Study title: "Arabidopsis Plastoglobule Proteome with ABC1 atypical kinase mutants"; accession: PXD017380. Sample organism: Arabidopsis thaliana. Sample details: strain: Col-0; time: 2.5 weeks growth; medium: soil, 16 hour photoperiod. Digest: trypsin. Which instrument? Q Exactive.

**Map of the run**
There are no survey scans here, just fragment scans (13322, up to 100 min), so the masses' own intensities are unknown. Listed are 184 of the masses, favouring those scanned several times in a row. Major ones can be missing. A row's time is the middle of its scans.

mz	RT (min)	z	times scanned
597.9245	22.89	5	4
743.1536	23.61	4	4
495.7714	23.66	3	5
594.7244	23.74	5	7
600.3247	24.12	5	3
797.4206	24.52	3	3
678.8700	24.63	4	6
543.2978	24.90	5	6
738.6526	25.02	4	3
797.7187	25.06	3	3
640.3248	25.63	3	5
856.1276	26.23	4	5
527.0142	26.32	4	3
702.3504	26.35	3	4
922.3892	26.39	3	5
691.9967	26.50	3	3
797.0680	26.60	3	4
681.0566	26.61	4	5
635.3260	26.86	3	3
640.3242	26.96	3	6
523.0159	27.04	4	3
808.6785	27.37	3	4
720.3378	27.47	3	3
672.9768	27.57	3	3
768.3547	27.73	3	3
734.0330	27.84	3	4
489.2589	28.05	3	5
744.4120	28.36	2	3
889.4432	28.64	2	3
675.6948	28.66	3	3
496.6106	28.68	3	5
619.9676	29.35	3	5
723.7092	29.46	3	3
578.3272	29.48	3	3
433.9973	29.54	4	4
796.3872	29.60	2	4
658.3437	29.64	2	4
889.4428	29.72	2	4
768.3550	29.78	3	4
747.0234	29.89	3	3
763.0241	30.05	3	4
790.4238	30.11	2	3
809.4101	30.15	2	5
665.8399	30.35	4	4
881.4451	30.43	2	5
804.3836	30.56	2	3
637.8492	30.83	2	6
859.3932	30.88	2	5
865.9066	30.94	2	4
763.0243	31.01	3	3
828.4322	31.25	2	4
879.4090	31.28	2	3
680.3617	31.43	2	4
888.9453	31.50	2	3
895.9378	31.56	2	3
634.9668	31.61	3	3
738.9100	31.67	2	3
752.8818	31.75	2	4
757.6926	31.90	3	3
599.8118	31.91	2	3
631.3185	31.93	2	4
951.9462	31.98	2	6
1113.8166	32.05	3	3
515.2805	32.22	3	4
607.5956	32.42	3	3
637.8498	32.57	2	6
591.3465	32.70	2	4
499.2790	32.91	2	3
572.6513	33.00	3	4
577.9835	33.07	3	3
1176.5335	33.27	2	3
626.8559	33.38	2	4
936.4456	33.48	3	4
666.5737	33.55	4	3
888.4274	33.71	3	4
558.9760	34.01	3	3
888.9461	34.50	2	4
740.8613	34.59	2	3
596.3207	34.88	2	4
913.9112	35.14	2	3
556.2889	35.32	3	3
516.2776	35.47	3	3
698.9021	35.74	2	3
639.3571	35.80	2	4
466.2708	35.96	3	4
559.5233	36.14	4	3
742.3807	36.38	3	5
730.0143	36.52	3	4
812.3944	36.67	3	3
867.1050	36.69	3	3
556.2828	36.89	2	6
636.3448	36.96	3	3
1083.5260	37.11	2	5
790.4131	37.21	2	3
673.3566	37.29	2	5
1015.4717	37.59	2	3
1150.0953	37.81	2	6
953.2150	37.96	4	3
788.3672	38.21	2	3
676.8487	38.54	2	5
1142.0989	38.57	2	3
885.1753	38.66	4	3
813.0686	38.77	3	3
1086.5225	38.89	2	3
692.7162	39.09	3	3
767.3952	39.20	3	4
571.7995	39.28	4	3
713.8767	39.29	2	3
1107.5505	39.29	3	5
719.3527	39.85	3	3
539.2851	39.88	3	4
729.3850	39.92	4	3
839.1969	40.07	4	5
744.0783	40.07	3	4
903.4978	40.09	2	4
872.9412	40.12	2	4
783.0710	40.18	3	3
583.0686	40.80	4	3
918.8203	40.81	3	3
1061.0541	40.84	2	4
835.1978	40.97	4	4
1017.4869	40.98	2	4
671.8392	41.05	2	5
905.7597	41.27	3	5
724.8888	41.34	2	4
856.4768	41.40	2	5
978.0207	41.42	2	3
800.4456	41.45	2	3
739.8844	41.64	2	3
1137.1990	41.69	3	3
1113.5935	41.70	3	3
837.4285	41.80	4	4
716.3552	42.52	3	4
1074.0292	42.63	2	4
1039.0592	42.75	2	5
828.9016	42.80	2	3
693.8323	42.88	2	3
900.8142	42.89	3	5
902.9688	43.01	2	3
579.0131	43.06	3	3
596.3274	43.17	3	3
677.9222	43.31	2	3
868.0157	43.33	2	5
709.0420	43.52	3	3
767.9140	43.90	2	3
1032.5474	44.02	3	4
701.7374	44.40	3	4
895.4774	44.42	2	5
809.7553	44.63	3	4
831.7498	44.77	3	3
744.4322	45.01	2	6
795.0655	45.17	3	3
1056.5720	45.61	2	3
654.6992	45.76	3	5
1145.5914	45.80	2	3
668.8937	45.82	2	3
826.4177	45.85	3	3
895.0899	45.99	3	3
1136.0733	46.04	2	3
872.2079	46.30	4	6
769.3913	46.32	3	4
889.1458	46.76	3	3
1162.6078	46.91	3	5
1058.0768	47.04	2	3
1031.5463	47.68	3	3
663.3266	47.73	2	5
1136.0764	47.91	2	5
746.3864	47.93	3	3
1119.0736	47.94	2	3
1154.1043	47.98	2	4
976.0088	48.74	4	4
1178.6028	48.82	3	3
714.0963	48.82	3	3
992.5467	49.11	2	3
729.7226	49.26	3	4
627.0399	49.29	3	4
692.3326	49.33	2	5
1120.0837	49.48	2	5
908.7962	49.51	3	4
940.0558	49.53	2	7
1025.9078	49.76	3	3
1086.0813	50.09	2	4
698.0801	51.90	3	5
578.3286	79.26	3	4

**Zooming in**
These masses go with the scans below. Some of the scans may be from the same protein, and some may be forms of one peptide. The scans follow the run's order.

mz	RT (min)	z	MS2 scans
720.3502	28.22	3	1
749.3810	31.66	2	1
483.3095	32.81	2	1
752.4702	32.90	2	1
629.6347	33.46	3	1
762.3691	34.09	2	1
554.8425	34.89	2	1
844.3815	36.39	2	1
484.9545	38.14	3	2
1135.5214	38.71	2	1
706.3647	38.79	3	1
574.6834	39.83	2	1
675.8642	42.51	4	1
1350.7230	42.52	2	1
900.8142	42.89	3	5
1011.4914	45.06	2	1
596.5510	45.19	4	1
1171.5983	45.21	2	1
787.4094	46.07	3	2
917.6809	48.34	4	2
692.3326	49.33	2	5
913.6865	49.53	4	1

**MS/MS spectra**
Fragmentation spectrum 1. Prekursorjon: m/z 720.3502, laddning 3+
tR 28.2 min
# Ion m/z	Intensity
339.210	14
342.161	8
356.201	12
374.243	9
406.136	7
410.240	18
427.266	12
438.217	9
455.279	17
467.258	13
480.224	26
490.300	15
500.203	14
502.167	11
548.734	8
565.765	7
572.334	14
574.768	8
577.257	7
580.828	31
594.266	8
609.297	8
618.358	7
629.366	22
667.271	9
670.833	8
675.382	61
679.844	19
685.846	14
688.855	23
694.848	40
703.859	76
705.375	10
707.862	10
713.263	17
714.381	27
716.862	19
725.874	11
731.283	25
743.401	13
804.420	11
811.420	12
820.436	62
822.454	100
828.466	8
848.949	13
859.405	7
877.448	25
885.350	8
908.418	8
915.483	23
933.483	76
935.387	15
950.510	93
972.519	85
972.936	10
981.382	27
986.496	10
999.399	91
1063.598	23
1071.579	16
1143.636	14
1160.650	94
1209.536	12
Potential peptides:
#1 SGGGM[+15.9949]GGPGGPGNPLQFGQSK[+57.0215]AK - likely
#2 SGGGM[+15.9949]GGPGGPGNPLQFGQSKAK[+57.0215] - long shot
Interpreted peaks under the best match: 822.454 y7+, 1160.650 y10+, 950.510 y8+, 999.399 b13+, 933.483 y8-NH3+, 820.436 y16++, 675.382 y6+, 580.828 y10++, 981.382 b13-H2O+, 480.224 int(PGGPGN), 877.448 y18++, 731.283 b10+, 1063.598 y9+, 713.263 b10-H2O+, 490.300 y4+, 1143.636 y10-NH3+, 848.949 y17++, 743.401 y14++, 1209.536 b15+, 811.420 y16-H2O++, 502.167 b7-H2O+, 885.350 b12+, 406.136 b5+, 618.358 y5+

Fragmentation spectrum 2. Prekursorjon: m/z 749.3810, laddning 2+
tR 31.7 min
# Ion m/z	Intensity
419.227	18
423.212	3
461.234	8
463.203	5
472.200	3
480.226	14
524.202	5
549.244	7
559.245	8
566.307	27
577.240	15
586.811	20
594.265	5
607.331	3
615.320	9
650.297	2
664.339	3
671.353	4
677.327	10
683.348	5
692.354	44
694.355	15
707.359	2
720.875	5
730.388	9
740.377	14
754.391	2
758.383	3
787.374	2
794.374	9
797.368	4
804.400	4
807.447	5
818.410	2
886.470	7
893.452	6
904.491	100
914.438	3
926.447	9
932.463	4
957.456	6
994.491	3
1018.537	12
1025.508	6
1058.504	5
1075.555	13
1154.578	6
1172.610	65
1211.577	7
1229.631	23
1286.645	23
Potential peptides:
#1 GGPGGPGNPLQFGQSK - near certain
Interpreted peaks: 904.491 y8+, 1172.610 y11+, 692.354 y14++, 1286.645 y13+, 1229.631 y12+, 586.811 y11++, 419.227 y4+, 577.240 b8-NH3+, 694.355 y6+, 740.377 precursor-H2O++, 480.226 b7+, 1075.555 y10+, 1018.537 y9+, 677.327 y6-NH3+, 615.320 y12++, 886.470 y8-H2O+, 807.447 y7+, 594.265 b8+, 683.348 y14-H2O++, 720.875 y15++, 671.353 int(PLQFGQ), 804.400 b10+, 932.463 b11+, 787.374 b10-NH3+

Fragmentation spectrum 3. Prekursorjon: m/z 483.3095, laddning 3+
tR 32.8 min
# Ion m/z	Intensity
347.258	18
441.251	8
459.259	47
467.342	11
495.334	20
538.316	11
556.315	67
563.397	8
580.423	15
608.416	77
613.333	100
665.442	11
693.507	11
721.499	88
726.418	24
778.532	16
Potential peptides:
#1 IPKGVLLIGPPGTGK picked at isotope +1 - very likely
Interpreted peaks: 613.333 y7+, 721.499 b7+, 608.416 b6+, 556.315 y6+, 459.259 y5+, 726.418 y8+, 495.334 b5+, 580.423 a6+, 693.507 a7+, 441.251 y5-H2O+

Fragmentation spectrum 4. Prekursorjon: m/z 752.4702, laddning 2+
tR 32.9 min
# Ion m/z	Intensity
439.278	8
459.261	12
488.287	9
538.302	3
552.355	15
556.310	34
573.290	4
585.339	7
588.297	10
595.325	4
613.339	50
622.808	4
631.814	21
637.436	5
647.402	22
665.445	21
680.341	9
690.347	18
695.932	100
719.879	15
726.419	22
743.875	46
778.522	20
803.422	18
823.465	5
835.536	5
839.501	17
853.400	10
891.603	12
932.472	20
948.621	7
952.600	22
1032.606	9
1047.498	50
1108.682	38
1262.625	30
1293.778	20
Potential peptides:
#1 IPK[+57.0215]GVLLIGPPGTGK - likely
Interpreted peaks: 695.932 y14++, 613.339 y7+, 1108.682 y12+, 556.310 y6+, 647.402 y13++, 726.419 y8+, 952.600 y10+, 665.445 b6+, 778.522 b7+, 1293.778 y13+, 839.501 y9+, 552.355 b5+, 891.603 b8+, 459.261 y5+, 948.621 b9+, 595.325 y7-H2O+, 538.302 y6-H2O+

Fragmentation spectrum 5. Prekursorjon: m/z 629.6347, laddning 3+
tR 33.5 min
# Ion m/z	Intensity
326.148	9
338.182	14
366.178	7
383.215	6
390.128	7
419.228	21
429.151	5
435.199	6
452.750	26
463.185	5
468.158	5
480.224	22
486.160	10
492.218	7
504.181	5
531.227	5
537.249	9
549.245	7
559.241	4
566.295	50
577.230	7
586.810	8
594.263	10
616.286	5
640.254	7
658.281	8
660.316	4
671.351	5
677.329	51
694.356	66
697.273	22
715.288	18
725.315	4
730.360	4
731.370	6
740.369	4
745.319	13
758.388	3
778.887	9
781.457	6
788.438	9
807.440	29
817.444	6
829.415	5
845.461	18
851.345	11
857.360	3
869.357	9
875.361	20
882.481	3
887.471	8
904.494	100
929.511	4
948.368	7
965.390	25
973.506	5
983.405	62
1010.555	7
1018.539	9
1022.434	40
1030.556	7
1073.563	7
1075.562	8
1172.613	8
Against scan 2, this peptide measures about 389.13 Da heavier. Recurring here: scan 2's y4+, y6+, y7+, y8+, y9+, y10+, y11+ and y11++. Shifted by that mass: that scan's b7+ to 869.357 (b12+ here), b8+ to 983.405 (b13+ here).
Potential peptides:
#1 SGGGMGGPGGPGNPLQFGQSK - very likely
Interpreted peaks: 904.494 y8+, 694.356 y6+, 983.405 b13+, 677.329 y6-NH3+, 566.295 y5+, 807.440 y7+, 452.750 y8++, 965.390 b13-H2O+, 480.224 int(PGGPGN), 697.273 b10-H2O+, 419.228 y4+, 715.288 b10+, 851.345 b12-H2O+, 326.148 int(GPGN), 869.357 b12+, 1018.539 y9+, 1172.613 y11+, 1075.562 y10+, 887.471 y8-NH3+, 586.810 y11++, 366.178 int(PGNP), 640.254 b9-H2O+, 671.351 int(PLQFGQ), 740.369 y16-H2O++

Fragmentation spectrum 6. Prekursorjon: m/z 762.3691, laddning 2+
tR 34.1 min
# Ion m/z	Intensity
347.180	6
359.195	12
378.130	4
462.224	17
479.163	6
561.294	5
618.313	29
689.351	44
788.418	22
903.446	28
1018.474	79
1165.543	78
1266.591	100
Potential peptides:
#1 TGVTFDDVAGVDEAK - near certain
Interpreted peaks: 1266.591 y12+, 1018.474 y10+, 1165.543 y11+, 689.351 y7+, 618.313 y6+, 903.446 y9+, 788.418 y8+, 462.224 y4+, 359.195 b4+, 561.294 y5+, 378.130 int(FDD)

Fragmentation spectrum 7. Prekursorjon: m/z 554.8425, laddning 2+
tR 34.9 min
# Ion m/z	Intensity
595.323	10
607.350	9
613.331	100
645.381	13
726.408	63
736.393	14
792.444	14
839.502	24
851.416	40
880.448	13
Potential peptides:
#1 GVLLIGPPGTGK - very likely
Interpreted peaks: 613.331 y7+, 726.408 y8+, 839.502 y9+, 595.323 y7-H2O+

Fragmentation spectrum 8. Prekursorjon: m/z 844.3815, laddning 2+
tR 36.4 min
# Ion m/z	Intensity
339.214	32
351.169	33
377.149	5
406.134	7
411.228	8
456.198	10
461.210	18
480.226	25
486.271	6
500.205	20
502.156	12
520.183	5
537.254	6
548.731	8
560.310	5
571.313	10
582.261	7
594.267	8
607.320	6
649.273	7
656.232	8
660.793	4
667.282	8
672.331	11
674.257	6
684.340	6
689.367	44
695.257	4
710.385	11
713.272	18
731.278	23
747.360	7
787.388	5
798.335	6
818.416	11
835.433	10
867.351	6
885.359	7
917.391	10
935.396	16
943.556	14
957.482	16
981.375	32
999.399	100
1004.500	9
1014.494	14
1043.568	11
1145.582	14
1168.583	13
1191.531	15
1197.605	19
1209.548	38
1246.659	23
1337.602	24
Potential peptides:
#1 SGGGM[+15.9949]GGPGGPGNPLQFGQ - very likely
Interpreted peaks: 999.399 b13+, 689.367 y6+, 1209.548 b15+, 351.169 y3+, 981.375 b13-H2O+, 480.226 int(PGGPGN), 1337.602 b16+, 731.278 b10+, 713.272 b10-H2O+, 935.396 b13-CH4SO+, 957.482 y9+, 1191.531 b15-H2O+, 1014.494 y10+, 1168.583 y12+, 672.331 y6-NH3+, 667.282 b10-CH4SO+, 885.359 b12+, 406.134 b5+, 607.320 int(PGNPLQ), 867.351 b12-H2O+, 486.271 int(PLQF), 674.257 b9+, 520.183 b7+

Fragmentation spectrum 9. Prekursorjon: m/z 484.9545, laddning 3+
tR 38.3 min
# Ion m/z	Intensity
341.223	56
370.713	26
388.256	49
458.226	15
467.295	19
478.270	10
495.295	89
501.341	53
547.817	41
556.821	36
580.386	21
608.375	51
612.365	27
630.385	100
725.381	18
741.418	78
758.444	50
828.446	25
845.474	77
Potential peptides:
#1 VQLPGLSQELLQK - near certain
Interpreted peaks: 630.385 y5+, 495.295 b5+, 741.418 y6-NH3+, 845.474 y7+, 341.223 b3+, 501.341 y4+, 608.375 b6+, 758.444 y6+, 388.256 y3+, 547.817 y10-H2O++, 556.821 y10++, 828.446 y7-NH3+, 580.386 a6+, 458.226 int(LSQE), 478.270 b5-NH3+

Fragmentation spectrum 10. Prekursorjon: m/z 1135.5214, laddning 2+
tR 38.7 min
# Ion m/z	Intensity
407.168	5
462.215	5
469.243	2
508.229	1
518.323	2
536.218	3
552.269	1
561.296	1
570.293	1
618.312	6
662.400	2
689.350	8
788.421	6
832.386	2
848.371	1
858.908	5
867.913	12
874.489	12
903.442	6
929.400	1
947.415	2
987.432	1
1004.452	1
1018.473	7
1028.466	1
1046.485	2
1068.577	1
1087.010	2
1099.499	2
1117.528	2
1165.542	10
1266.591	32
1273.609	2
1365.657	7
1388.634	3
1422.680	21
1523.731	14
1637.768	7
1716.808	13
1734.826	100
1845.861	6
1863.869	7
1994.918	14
Compared with scan 6, this peptide measures about 746.30 Da heavier. Recurring here: that scan's y5+, y6+, y7+, y8+, y9+, y10+, y11+ and y12+.
Potential peptides:
#1 FQMEPNTGVTFDDVAGVDEAK - near certain
Interpreted peaks: 1734.826 y17+, 1266.591 y12+, 1422.680 y14+, 1523.731 y15+, 1994.918 y19+, 1716.808 y17-H2O+, 867.913 y17++, 1165.542 y11+, 689.350 y7+, 1365.657 y13+, 1863.869 y18+, 1018.473 y10+, 1637.768 y16+, 903.442 y9+, 788.421 y8+, 618.312 y6+, 1845.861 y18-H2O+, 858.908 y17-H2O++, 462.215 y4+, 536.218 b4+, 469.243 int(PNTGV), 987.432 b9-NH3+, 561.296 y5+, 848.371 b7+, 1004.452 b9+, 570.293 int(PNTGVT)

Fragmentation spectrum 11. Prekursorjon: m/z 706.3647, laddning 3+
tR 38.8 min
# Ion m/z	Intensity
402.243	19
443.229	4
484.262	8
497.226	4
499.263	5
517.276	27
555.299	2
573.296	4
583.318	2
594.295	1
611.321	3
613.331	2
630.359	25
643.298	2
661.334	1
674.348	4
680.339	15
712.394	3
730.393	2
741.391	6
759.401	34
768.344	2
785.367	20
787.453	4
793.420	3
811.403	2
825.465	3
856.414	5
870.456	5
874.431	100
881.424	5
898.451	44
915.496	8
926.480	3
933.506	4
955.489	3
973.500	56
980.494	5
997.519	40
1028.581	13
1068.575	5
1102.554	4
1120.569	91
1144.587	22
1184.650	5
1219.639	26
Potential peptides:
#1 AKENAPC[+71.0371]IVFVDEIDAVGR - very likely
Interpreted peaks: 874.431 y8+, 1120.569 y10+, 973.500 y9+, 898.451 b8+, 997.519 b9+, 759.401 y7+, 517.276 y5+, 1219.639 y11+, 630.359 y6+, 1144.587 b10+, 785.367 b7+, 484.262 int(PC[+71.0371]IV), 741.391 y7-H2O+, 856.414 y8-H2O+, 870.456 a8+, 499.263 b9++, 980.494 b9-NH3+, 881.424 b8-NH3+, 1102.554 y10-H2O+, 443.229 b4+, 955.489 y9-H2O+, 611.321 b6+, 613.331 y6-NH3+, 768.344 b7-NH3+, 594.295 b6-NH3+

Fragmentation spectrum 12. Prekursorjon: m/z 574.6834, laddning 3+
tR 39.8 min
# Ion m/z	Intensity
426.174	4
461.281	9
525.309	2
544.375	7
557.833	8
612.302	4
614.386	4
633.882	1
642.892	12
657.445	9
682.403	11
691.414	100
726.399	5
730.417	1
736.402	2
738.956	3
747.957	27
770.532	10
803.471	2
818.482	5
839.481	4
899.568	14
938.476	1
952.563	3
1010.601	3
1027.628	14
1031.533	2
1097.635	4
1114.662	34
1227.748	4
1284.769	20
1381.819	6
Against scan 9, this peptide measures about 269.19 Da heavier. Shifted by that mass: that scan's y3+ to 657.445 (y5+ here), y4+ to 770.532 (y6+ here), y5+ to 899.568 (y7+ here), y6+ to 1027.628 (y8+ here), y7+ to 1114.662 (y9+ here).
Potential peptides:
#1 VQLPGLSQELLQKLR - near certain
Interpreted peaks: 691.414 y12++, 1114.662 y9+, 747.957 y13++, 1284.769 y11+, 1027.628 y8+, 899.568 y7+, 642.892 y11++, 682.403 y12-H2O++, 770.532 y6+, 657.445 y5+, 461.281 y12+++, 557.833 y9++, 1381.819 y12+, 1227.748 y10+, 612.302 int(PGLSQE), 614.386 y10++, 1097.635 y9-NH3+, 738.956 y13-H2O++, 1010.601 y8-NH3+, 803.471 y14-NH3++, 633.882 y11-H2O++

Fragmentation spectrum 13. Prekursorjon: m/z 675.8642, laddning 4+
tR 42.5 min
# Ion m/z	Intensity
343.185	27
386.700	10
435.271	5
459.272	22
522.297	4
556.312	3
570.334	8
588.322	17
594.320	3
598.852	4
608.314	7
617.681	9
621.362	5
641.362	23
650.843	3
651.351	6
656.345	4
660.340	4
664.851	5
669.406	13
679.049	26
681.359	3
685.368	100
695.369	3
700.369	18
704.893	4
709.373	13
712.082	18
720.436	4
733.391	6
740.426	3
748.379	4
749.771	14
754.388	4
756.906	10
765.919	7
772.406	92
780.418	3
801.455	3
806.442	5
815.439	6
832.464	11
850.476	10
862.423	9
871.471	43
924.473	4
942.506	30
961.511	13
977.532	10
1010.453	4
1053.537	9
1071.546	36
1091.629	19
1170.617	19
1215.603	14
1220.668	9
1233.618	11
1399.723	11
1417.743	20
Potential peptides:
#1 VNKVDLYENGTIAIVEAVSPELGNR - near certain
Interpreted peaks: 685.368 y6+, 772.406 y7+, 871.471 y8+, 1071.546 y10+, 942.506 y9+, 343.185 y6++, 459.272 y4+, 1417.743 b13+, 1170.617 y11+, 700.369 b13-H2O++, 588.322 y5+, 1215.603 b11-H2O+, 669.406 b6+, 961.511 b8+, 709.373 b13++, 1399.723 b13-H2O+, 832.464 b7+, 1233.618 b11+, 756.906 b14-H2O++, 386.700 y7++, 1053.537 y10-H2O+, 765.919 b14++, 608.314 b11-H2O++, 806.442 b15-H2O++, 664.851 b12-H2O++, 754.388 y7-H2O+, 556.312 b5+

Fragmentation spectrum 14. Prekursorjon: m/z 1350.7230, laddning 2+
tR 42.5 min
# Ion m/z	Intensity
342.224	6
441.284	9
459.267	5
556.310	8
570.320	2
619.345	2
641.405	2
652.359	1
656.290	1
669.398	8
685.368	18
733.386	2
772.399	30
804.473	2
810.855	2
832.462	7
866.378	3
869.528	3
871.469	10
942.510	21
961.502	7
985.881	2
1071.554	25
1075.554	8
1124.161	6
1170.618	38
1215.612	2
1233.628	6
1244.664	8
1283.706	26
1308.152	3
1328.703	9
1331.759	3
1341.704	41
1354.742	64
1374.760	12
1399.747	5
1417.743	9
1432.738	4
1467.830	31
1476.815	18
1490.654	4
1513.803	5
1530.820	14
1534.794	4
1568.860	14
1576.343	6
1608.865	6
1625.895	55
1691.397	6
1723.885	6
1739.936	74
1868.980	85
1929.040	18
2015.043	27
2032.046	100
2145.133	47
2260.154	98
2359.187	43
The same neutral mass as scan 13, in a different charge state and at about the same time. Recurring here: scan 13's b13+, y4+, y6+, y7+, y8+, y9+, y10+ and y11+.
Potential peptides:
#1 VNKVDLYENGTIAIVEAVSPELGNR - near certain
Interpreted peaks: 2032.046 y19+, 2260.154 y21+, 1868.980 y18+, 1739.936 y17+, 1354.742 y13+, 1625.895 y16+, 2145.133 y20+, 1341.704 precursor-H2O++, 1170.618 y11+, 1467.830 y14+, 772.399 y7+, 2015.043 y19-NH3+, 1283.706 y12+, 1071.554 y10+, 942.510 y9+, 685.368 y6+, 1929.040 b18+, 1568.860 y15+, 1530.820 b14+, 871.469 y8+, 1328.703 b12-H2O+, 441.284 b4+, 1417.743 b13+, 669.398 b6+, 1075.554 b9+, 556.310 b5+, 961.502 b8+, 832.462 b7+, 1233.628 b11+, 1608.865 y16-NH3+, 459.267 y4+, 1399.747 b13-H2O+, 1513.803 b14-NH3+, 1215.612 b11-H2O+, 641.405 a6+

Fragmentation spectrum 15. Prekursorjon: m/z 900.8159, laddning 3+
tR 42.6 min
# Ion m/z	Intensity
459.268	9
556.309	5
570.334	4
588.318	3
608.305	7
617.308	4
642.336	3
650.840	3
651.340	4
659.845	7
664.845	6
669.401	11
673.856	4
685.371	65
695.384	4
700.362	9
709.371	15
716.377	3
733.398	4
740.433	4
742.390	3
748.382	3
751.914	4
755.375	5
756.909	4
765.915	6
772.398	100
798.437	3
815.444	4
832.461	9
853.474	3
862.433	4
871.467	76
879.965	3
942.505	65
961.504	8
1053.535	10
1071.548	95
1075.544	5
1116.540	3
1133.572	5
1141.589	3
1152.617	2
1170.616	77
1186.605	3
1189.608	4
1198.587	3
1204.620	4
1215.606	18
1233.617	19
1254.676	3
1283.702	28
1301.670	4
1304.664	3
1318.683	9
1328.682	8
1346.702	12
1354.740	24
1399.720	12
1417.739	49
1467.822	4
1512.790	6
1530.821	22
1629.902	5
The same neutral mass as scan 13, in a different charge state and at about the same time. Recurring here: scan 13's y4+, y5+, y6+, y7+, y8+, y9+, y10+ and y11+.
Potential peptides:
#1 VNKVDLYENGTIAIVEAVSPELGNR - near certain
Interpreted peaks: 772.398 y7+, 1071.548 y10+, 1170.616 y11+, 871.467 y8+, 685.371 y6+, 942.505 y9+, 1417.739 b13+, 1283.702 y12+, 1354.740 y13+, 1530.821 b14+, 1233.617 b11+, 1215.606 b11-H2O+, 709.371 b13++, 1399.720 b13-H2O+, 1346.702 b12+, 669.401 b6+, 1053.535 y10-H2O+, 700.362 b13-H2O++, 459.268 y4+, 832.461 b7+, 961.504 b8+, 1328.682 b12-H2O+, 608.305 b11-H2O++, 765.915 b14++, 664.845 b12-H2O++, 1629.902 b15+, 556.309 b5+, 755.375 y7-NH3+, 1075.544 b9+, 815.444 b15++, 756.909 b14-H2O++, 617.308 b11++, 673.856 b12++, 1467.822 y14+, 588.318 y5+, 879.965 b16++

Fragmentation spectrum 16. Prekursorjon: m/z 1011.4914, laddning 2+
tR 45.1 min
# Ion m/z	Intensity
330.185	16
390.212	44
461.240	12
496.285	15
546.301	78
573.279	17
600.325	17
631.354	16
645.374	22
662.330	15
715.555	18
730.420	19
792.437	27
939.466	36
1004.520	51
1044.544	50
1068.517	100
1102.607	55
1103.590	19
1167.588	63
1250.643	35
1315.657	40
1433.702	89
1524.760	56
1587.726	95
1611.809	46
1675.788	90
Potential peptides:
#1 FSISGSEFVEM[+15.9949]FVGVGASR - very likely
Interpreted peaks: 1068.517 y10+, 546.301 y6+, 1167.588 y11+, 1004.520 y10-CH4SO+, 390.212 y4+, 939.466 y9+, 792.437 y8+, 645.374 y7+, 1103.590 y11-CH4SO+, 330.185 b3-H2O+, 461.240 y9-H2O++

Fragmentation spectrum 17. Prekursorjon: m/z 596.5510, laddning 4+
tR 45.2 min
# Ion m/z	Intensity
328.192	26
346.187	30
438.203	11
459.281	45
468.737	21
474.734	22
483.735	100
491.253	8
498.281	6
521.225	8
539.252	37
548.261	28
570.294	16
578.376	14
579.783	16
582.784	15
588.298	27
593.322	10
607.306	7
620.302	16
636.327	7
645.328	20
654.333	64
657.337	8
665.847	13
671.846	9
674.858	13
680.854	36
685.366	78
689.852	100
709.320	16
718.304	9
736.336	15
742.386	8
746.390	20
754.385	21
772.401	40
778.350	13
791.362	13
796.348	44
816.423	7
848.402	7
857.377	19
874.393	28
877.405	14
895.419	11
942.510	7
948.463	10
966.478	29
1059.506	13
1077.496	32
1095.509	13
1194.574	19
Potential peptides:
#1 VDLYENGTIAIVEAVSPELGNR + an aluminium ion in place of three protons (+23.958 Da) (site open) - very likely
Interpreted peaks: 483.735 y9++, 689.852 y13++, 654.333 y12++, 796.348 y7+, 539.252 y10-H2O++, 680.854 y13-H2O++, 1077.496 y10-H2O+, 346.187 y3+, 548.261 y10++, 874.393 b8-H2O+, 328.192 b3+, 474.734 y9-H2O++, 746.390 y14++, 645.328 y12-H2O++, 1194.574 y11+, 620.302 b5+, 709.320 y6+, 877.405 y8-H2O+, 1059.506 b10-NH3+, 791.362 b7+, 778.350 y7-H2O+, 1095.509 y10+, 895.419 y8+, 948.463 y9-H2O+, 491.253 b4+, 521.225 int(DLYE), 816.423 y16-H2O++

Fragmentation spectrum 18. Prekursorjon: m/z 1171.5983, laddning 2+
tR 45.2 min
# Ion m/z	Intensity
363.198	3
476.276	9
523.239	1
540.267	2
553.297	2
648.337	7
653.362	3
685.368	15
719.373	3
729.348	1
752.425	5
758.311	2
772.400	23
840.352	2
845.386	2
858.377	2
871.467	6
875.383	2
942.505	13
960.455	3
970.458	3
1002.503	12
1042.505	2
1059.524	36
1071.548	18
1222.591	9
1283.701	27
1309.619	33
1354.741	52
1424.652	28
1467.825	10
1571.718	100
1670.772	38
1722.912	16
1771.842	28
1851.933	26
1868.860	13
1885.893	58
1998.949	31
Potential peptides:
#1 VDLYEN[-17.0265]GTIAIVEAVSPELGNR - toss-up
Interpreted peaks: 1354.741 y13+, 1283.701 y12+, 772.400 y7+, 1071.548 y10+, 1722.912 y17+, 685.368 y6+, 942.505 y9+, 1467.825 y14+, 871.467 y8+, 970.458 b9-H2O+, 875.383 b8+

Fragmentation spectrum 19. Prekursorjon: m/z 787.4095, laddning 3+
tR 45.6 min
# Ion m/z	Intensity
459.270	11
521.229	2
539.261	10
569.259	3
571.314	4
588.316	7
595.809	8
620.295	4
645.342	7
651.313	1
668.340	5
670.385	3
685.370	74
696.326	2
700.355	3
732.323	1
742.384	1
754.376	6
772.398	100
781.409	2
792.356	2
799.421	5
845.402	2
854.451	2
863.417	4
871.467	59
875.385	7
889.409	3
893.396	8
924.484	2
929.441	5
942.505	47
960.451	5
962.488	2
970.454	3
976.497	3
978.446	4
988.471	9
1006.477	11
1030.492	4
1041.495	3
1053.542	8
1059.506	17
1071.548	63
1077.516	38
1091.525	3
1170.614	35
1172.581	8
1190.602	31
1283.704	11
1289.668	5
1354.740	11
Relative to scan 15, the neutral mass is about 340.22 Da lighter. Shared peaks include scan 15's y6+, y7+, y8+, y9+, y10+, y11+, y12+ and y13+. Shifted by that mass: scan 15's b11+ to 893.396 (b8+ here), b12+ to 1006.477 (b9+ here), b13+ to 1077.516 (b10+ here), b14+ to 1190.602 (b11+ here), b15+ to 1289.668 (b12+ here).
Potential peptides:
#1 VDLYEN[+0.9840]GTIAIVEAVSPELGNR - very likely
Interpreted peaks: 772.398 y7+, 685.370 y6+, 1071.548 y10+, 871.467 y8+, 942.505 y9+, 1077.516 b10+, 1170.614 y11+, 1190.602 b11+, 1059.506 b10-H2O+, 1006.477 b9+, 1283.704 y12+, 459.270 y4+, 1354.740 y13+, 988.471 b9-H2O+, 1172.581 b11-H2O+, 893.396 b8+, 1053.542 y10-H2O+, 588.316 y5+, 875.385 b8-H2O+, 668.340 y6-NH3+, 1289.668 b12+, 620.295 b5+, 521.229 int(DLYE), 781.409 precursor-H2O+++

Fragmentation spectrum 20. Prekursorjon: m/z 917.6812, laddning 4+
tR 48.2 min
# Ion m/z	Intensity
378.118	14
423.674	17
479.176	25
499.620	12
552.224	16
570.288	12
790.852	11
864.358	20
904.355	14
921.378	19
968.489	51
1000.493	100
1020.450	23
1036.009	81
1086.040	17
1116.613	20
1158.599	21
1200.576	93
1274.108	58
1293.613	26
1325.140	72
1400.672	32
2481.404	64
Potential peptides:
#1 FQM[+15.9949]EPNTGVTFDDVAGVDEAKQDFM[+15.9949]EVVEFLK - very likely
Interpreted peaks: 1000.493 y17++, 1200.576 y21++, 1036.009 y18++, 1274.108 y22++, 968.489 y17-CH4SO++, 1400.672 y11+, 479.176 int(TFDD), 1020.450 b9+, 864.358 b7+, 921.378 b8+, 904.355 b8-NH3+, 570.288 int(PNTGVT)

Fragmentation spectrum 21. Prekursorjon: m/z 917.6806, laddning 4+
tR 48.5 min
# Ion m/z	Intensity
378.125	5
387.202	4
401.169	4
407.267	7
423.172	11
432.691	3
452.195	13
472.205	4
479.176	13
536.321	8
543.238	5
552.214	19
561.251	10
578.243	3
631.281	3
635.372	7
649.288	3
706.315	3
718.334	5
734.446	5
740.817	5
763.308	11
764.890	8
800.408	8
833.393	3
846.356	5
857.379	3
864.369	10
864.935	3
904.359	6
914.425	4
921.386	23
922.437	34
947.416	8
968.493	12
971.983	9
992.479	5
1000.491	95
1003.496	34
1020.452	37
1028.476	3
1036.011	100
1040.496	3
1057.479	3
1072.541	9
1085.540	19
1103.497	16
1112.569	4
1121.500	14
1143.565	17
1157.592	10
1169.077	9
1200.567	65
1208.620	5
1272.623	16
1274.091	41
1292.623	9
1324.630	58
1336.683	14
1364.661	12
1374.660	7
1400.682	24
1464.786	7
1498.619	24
The same precursor as scan 20 and at about the same time. The peaks in common include scan 20's b7+, b8+, b9+, y11+, y17++, y18++, y21++ and y22++.
Potential peptides:
#1 FQM[+15.9949]EPNTGVTFDDVAGVDEAKQDFM[+15.9949]EVVEFLK - near certain
Interpreted peaks: 1036.011 y18++, 1000.491 y17++, 1200.567 y21++, 1324.630 y23++, 1274.091 y22++, 1020.452 b9+, 922.437 y15++, 1498.619 b13+, 1400.682 y11+, 921.386 b8+, 552.214 b4+, 1085.540 y19++, 1272.623 y10+, 1103.497 b10-H2O+, 1121.500 b10+, 1336.683 y11-CH4SO+, 479.176 int(TFDD), 968.493 y17-CH4SO++, 423.172 b3+, 763.308 b6+, 864.369 b7+, 1157.592 y9+, 971.983 y16++, 1292.623 y23-CH4SO++, 764.890 y12++, 800.408 y13++, 407.267 y3+, 635.372 y5+, 1464.786 y12-CH4SO+, 904.359 b8-NH3+, 734.446 y6+, 846.356 b7-H2O+, 1208.620 y10-CH4SO+, 401.169 int(DDVA), 864.935 y14++, 857.379 b8-CH4SO+

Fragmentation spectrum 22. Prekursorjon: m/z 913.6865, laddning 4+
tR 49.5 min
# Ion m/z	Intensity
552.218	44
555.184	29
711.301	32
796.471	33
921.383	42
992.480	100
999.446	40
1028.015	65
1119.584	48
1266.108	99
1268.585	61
Against scan 21, this peptide measures about 15.98 Da lighter. Recurring here: that scan's b4+ and b8+. Moved by the same mass, divided by the ion's charge: that scan's y17++ to 992.480, y18++ to 1028.015, y22++ to 1266.108.
Potential peptides:
#1 FQM[+15.9949]EPNTGVTFDDVAGVDEAKQDFMEVVEFLK - toss-up
Interpreted peaks: 992.480 y17++, 1266.108 y22++, 1028.015 y18++, 1268.585 b11+, 552.218 b4+, 921.383 b8+

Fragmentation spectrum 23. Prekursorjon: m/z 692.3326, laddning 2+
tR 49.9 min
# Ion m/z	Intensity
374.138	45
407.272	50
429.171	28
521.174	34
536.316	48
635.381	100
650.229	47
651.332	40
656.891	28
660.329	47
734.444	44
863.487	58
Compared with scan 21, the neutral mass is about 2284.04 Da lighter. Recurring here: that scan's y3+, y5+ and y6+.
Potential peptides:
#1 [-17.0265]-QDFM[+15.9949]EVVEFLK - near certain
Interpreted peaks: 635.381 y5+, 863.487 y7+, 407.272 y3+, 536.316 y4+, 650.229 b5+, 374.138 b3+, 734.444 y6+, 521.174 b4+

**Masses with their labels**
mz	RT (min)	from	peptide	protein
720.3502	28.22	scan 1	SGGGM[+15.9949]GGPGGPGNPLQFGQSK[+57.0215]AK (uncertain)	FTSH2, if the peptide is right
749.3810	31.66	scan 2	GGPGGPGNPLQFGQSK	FTSH2
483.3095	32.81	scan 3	IPKGVLLIGPPGTGK picked at isotope +1	FTSH2
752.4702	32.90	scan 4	IPK[+57.0215]GVLLIGPPGTGK (uncertain)	FTSH2, if the peptide is right
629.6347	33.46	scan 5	SGGGMGGPGGPGNPLQFGQSK	FTSH2
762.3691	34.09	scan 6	TGVTFDDVAGVDEAK	FTSH2 (or a close relative)
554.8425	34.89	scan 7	GVLLIGPPGTGK	FTSH2
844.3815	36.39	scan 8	SGGGM[+15.9949]GGPGGPGNPLQFGQ	FTSH2
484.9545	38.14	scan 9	VQLPGLSQELLQK	FTSH2 (or a close relative)
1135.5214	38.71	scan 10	FQMEPNTGVTFDDVAGVDEAK	FTSH2 (or a close relative)
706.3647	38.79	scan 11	AKENAPC[+71.0371]IVFVDEIDAVGR	FTSH2 (or a close relative)
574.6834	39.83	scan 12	VQLPGLSQELLQKLR	FTSH2 (or a close relative)
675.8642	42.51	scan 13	VNKVDLYENGTIAIVEAVSPELGNR	FTSH2
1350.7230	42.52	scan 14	VNKVDLYENGTIAIVEAVSPELGNR	FTSH2
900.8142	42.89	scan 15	VNKVDLYENGTIAIVEAVSPELGNR	FTSH2
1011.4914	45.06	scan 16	FSISGSEFVEM[+15.9949]FVGVGASR	FTSH2 (or a close relative)
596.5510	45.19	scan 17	VDLYENGTIAIVEAVSPELGNR plus an aluminium ion in place of three protons (+23.958 Da), site not determined	FTSH2 (or a close relative)
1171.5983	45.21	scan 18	VDLYEN[-17.0265]GTIAIVEAVSPELGNR (only a guess)	FTSH2 (or a close relative), if the peptide is right
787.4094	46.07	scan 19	VDLYEN[+0.9840]GTIAIVEAVSPELGNR	FTSH2 (or a close relative)
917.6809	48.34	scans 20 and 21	FQM[+15.9949]EPNTGVTFDDVAGVDEAKQDFM[+15.9949]EVVEFLK	FTSH2 (or a close relative)
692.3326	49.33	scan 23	[-17.0265]-QDFM[+15.9949]EVVEFLK	FTSH2 (or a close relative)
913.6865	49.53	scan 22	FQM[+15.9949]EPNTGVTFDDVAGVDEAKQDFMEVVEFLK (uncertain)	FTSH2 (or a close relative), if the peptide is right

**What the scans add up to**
- Scans 2, 3, 5, 6, 7, 8, 9, 10, 11, 12, 13, 14, 15, 16, 17, 19, 20, 21 and 23: 15 peptides of ATP-dependent zinc metalloprotease FTSH 2, chloroplastic (FTSH2, O80860). These scans cover residues 106-130, 136-150, 193-213, 216-247, 259-273, 289-307 and 315-333 of its 695 residues. 9 of the peptides could also come from a close relative. Scans 1, 4, 18 and 22 may belong here too.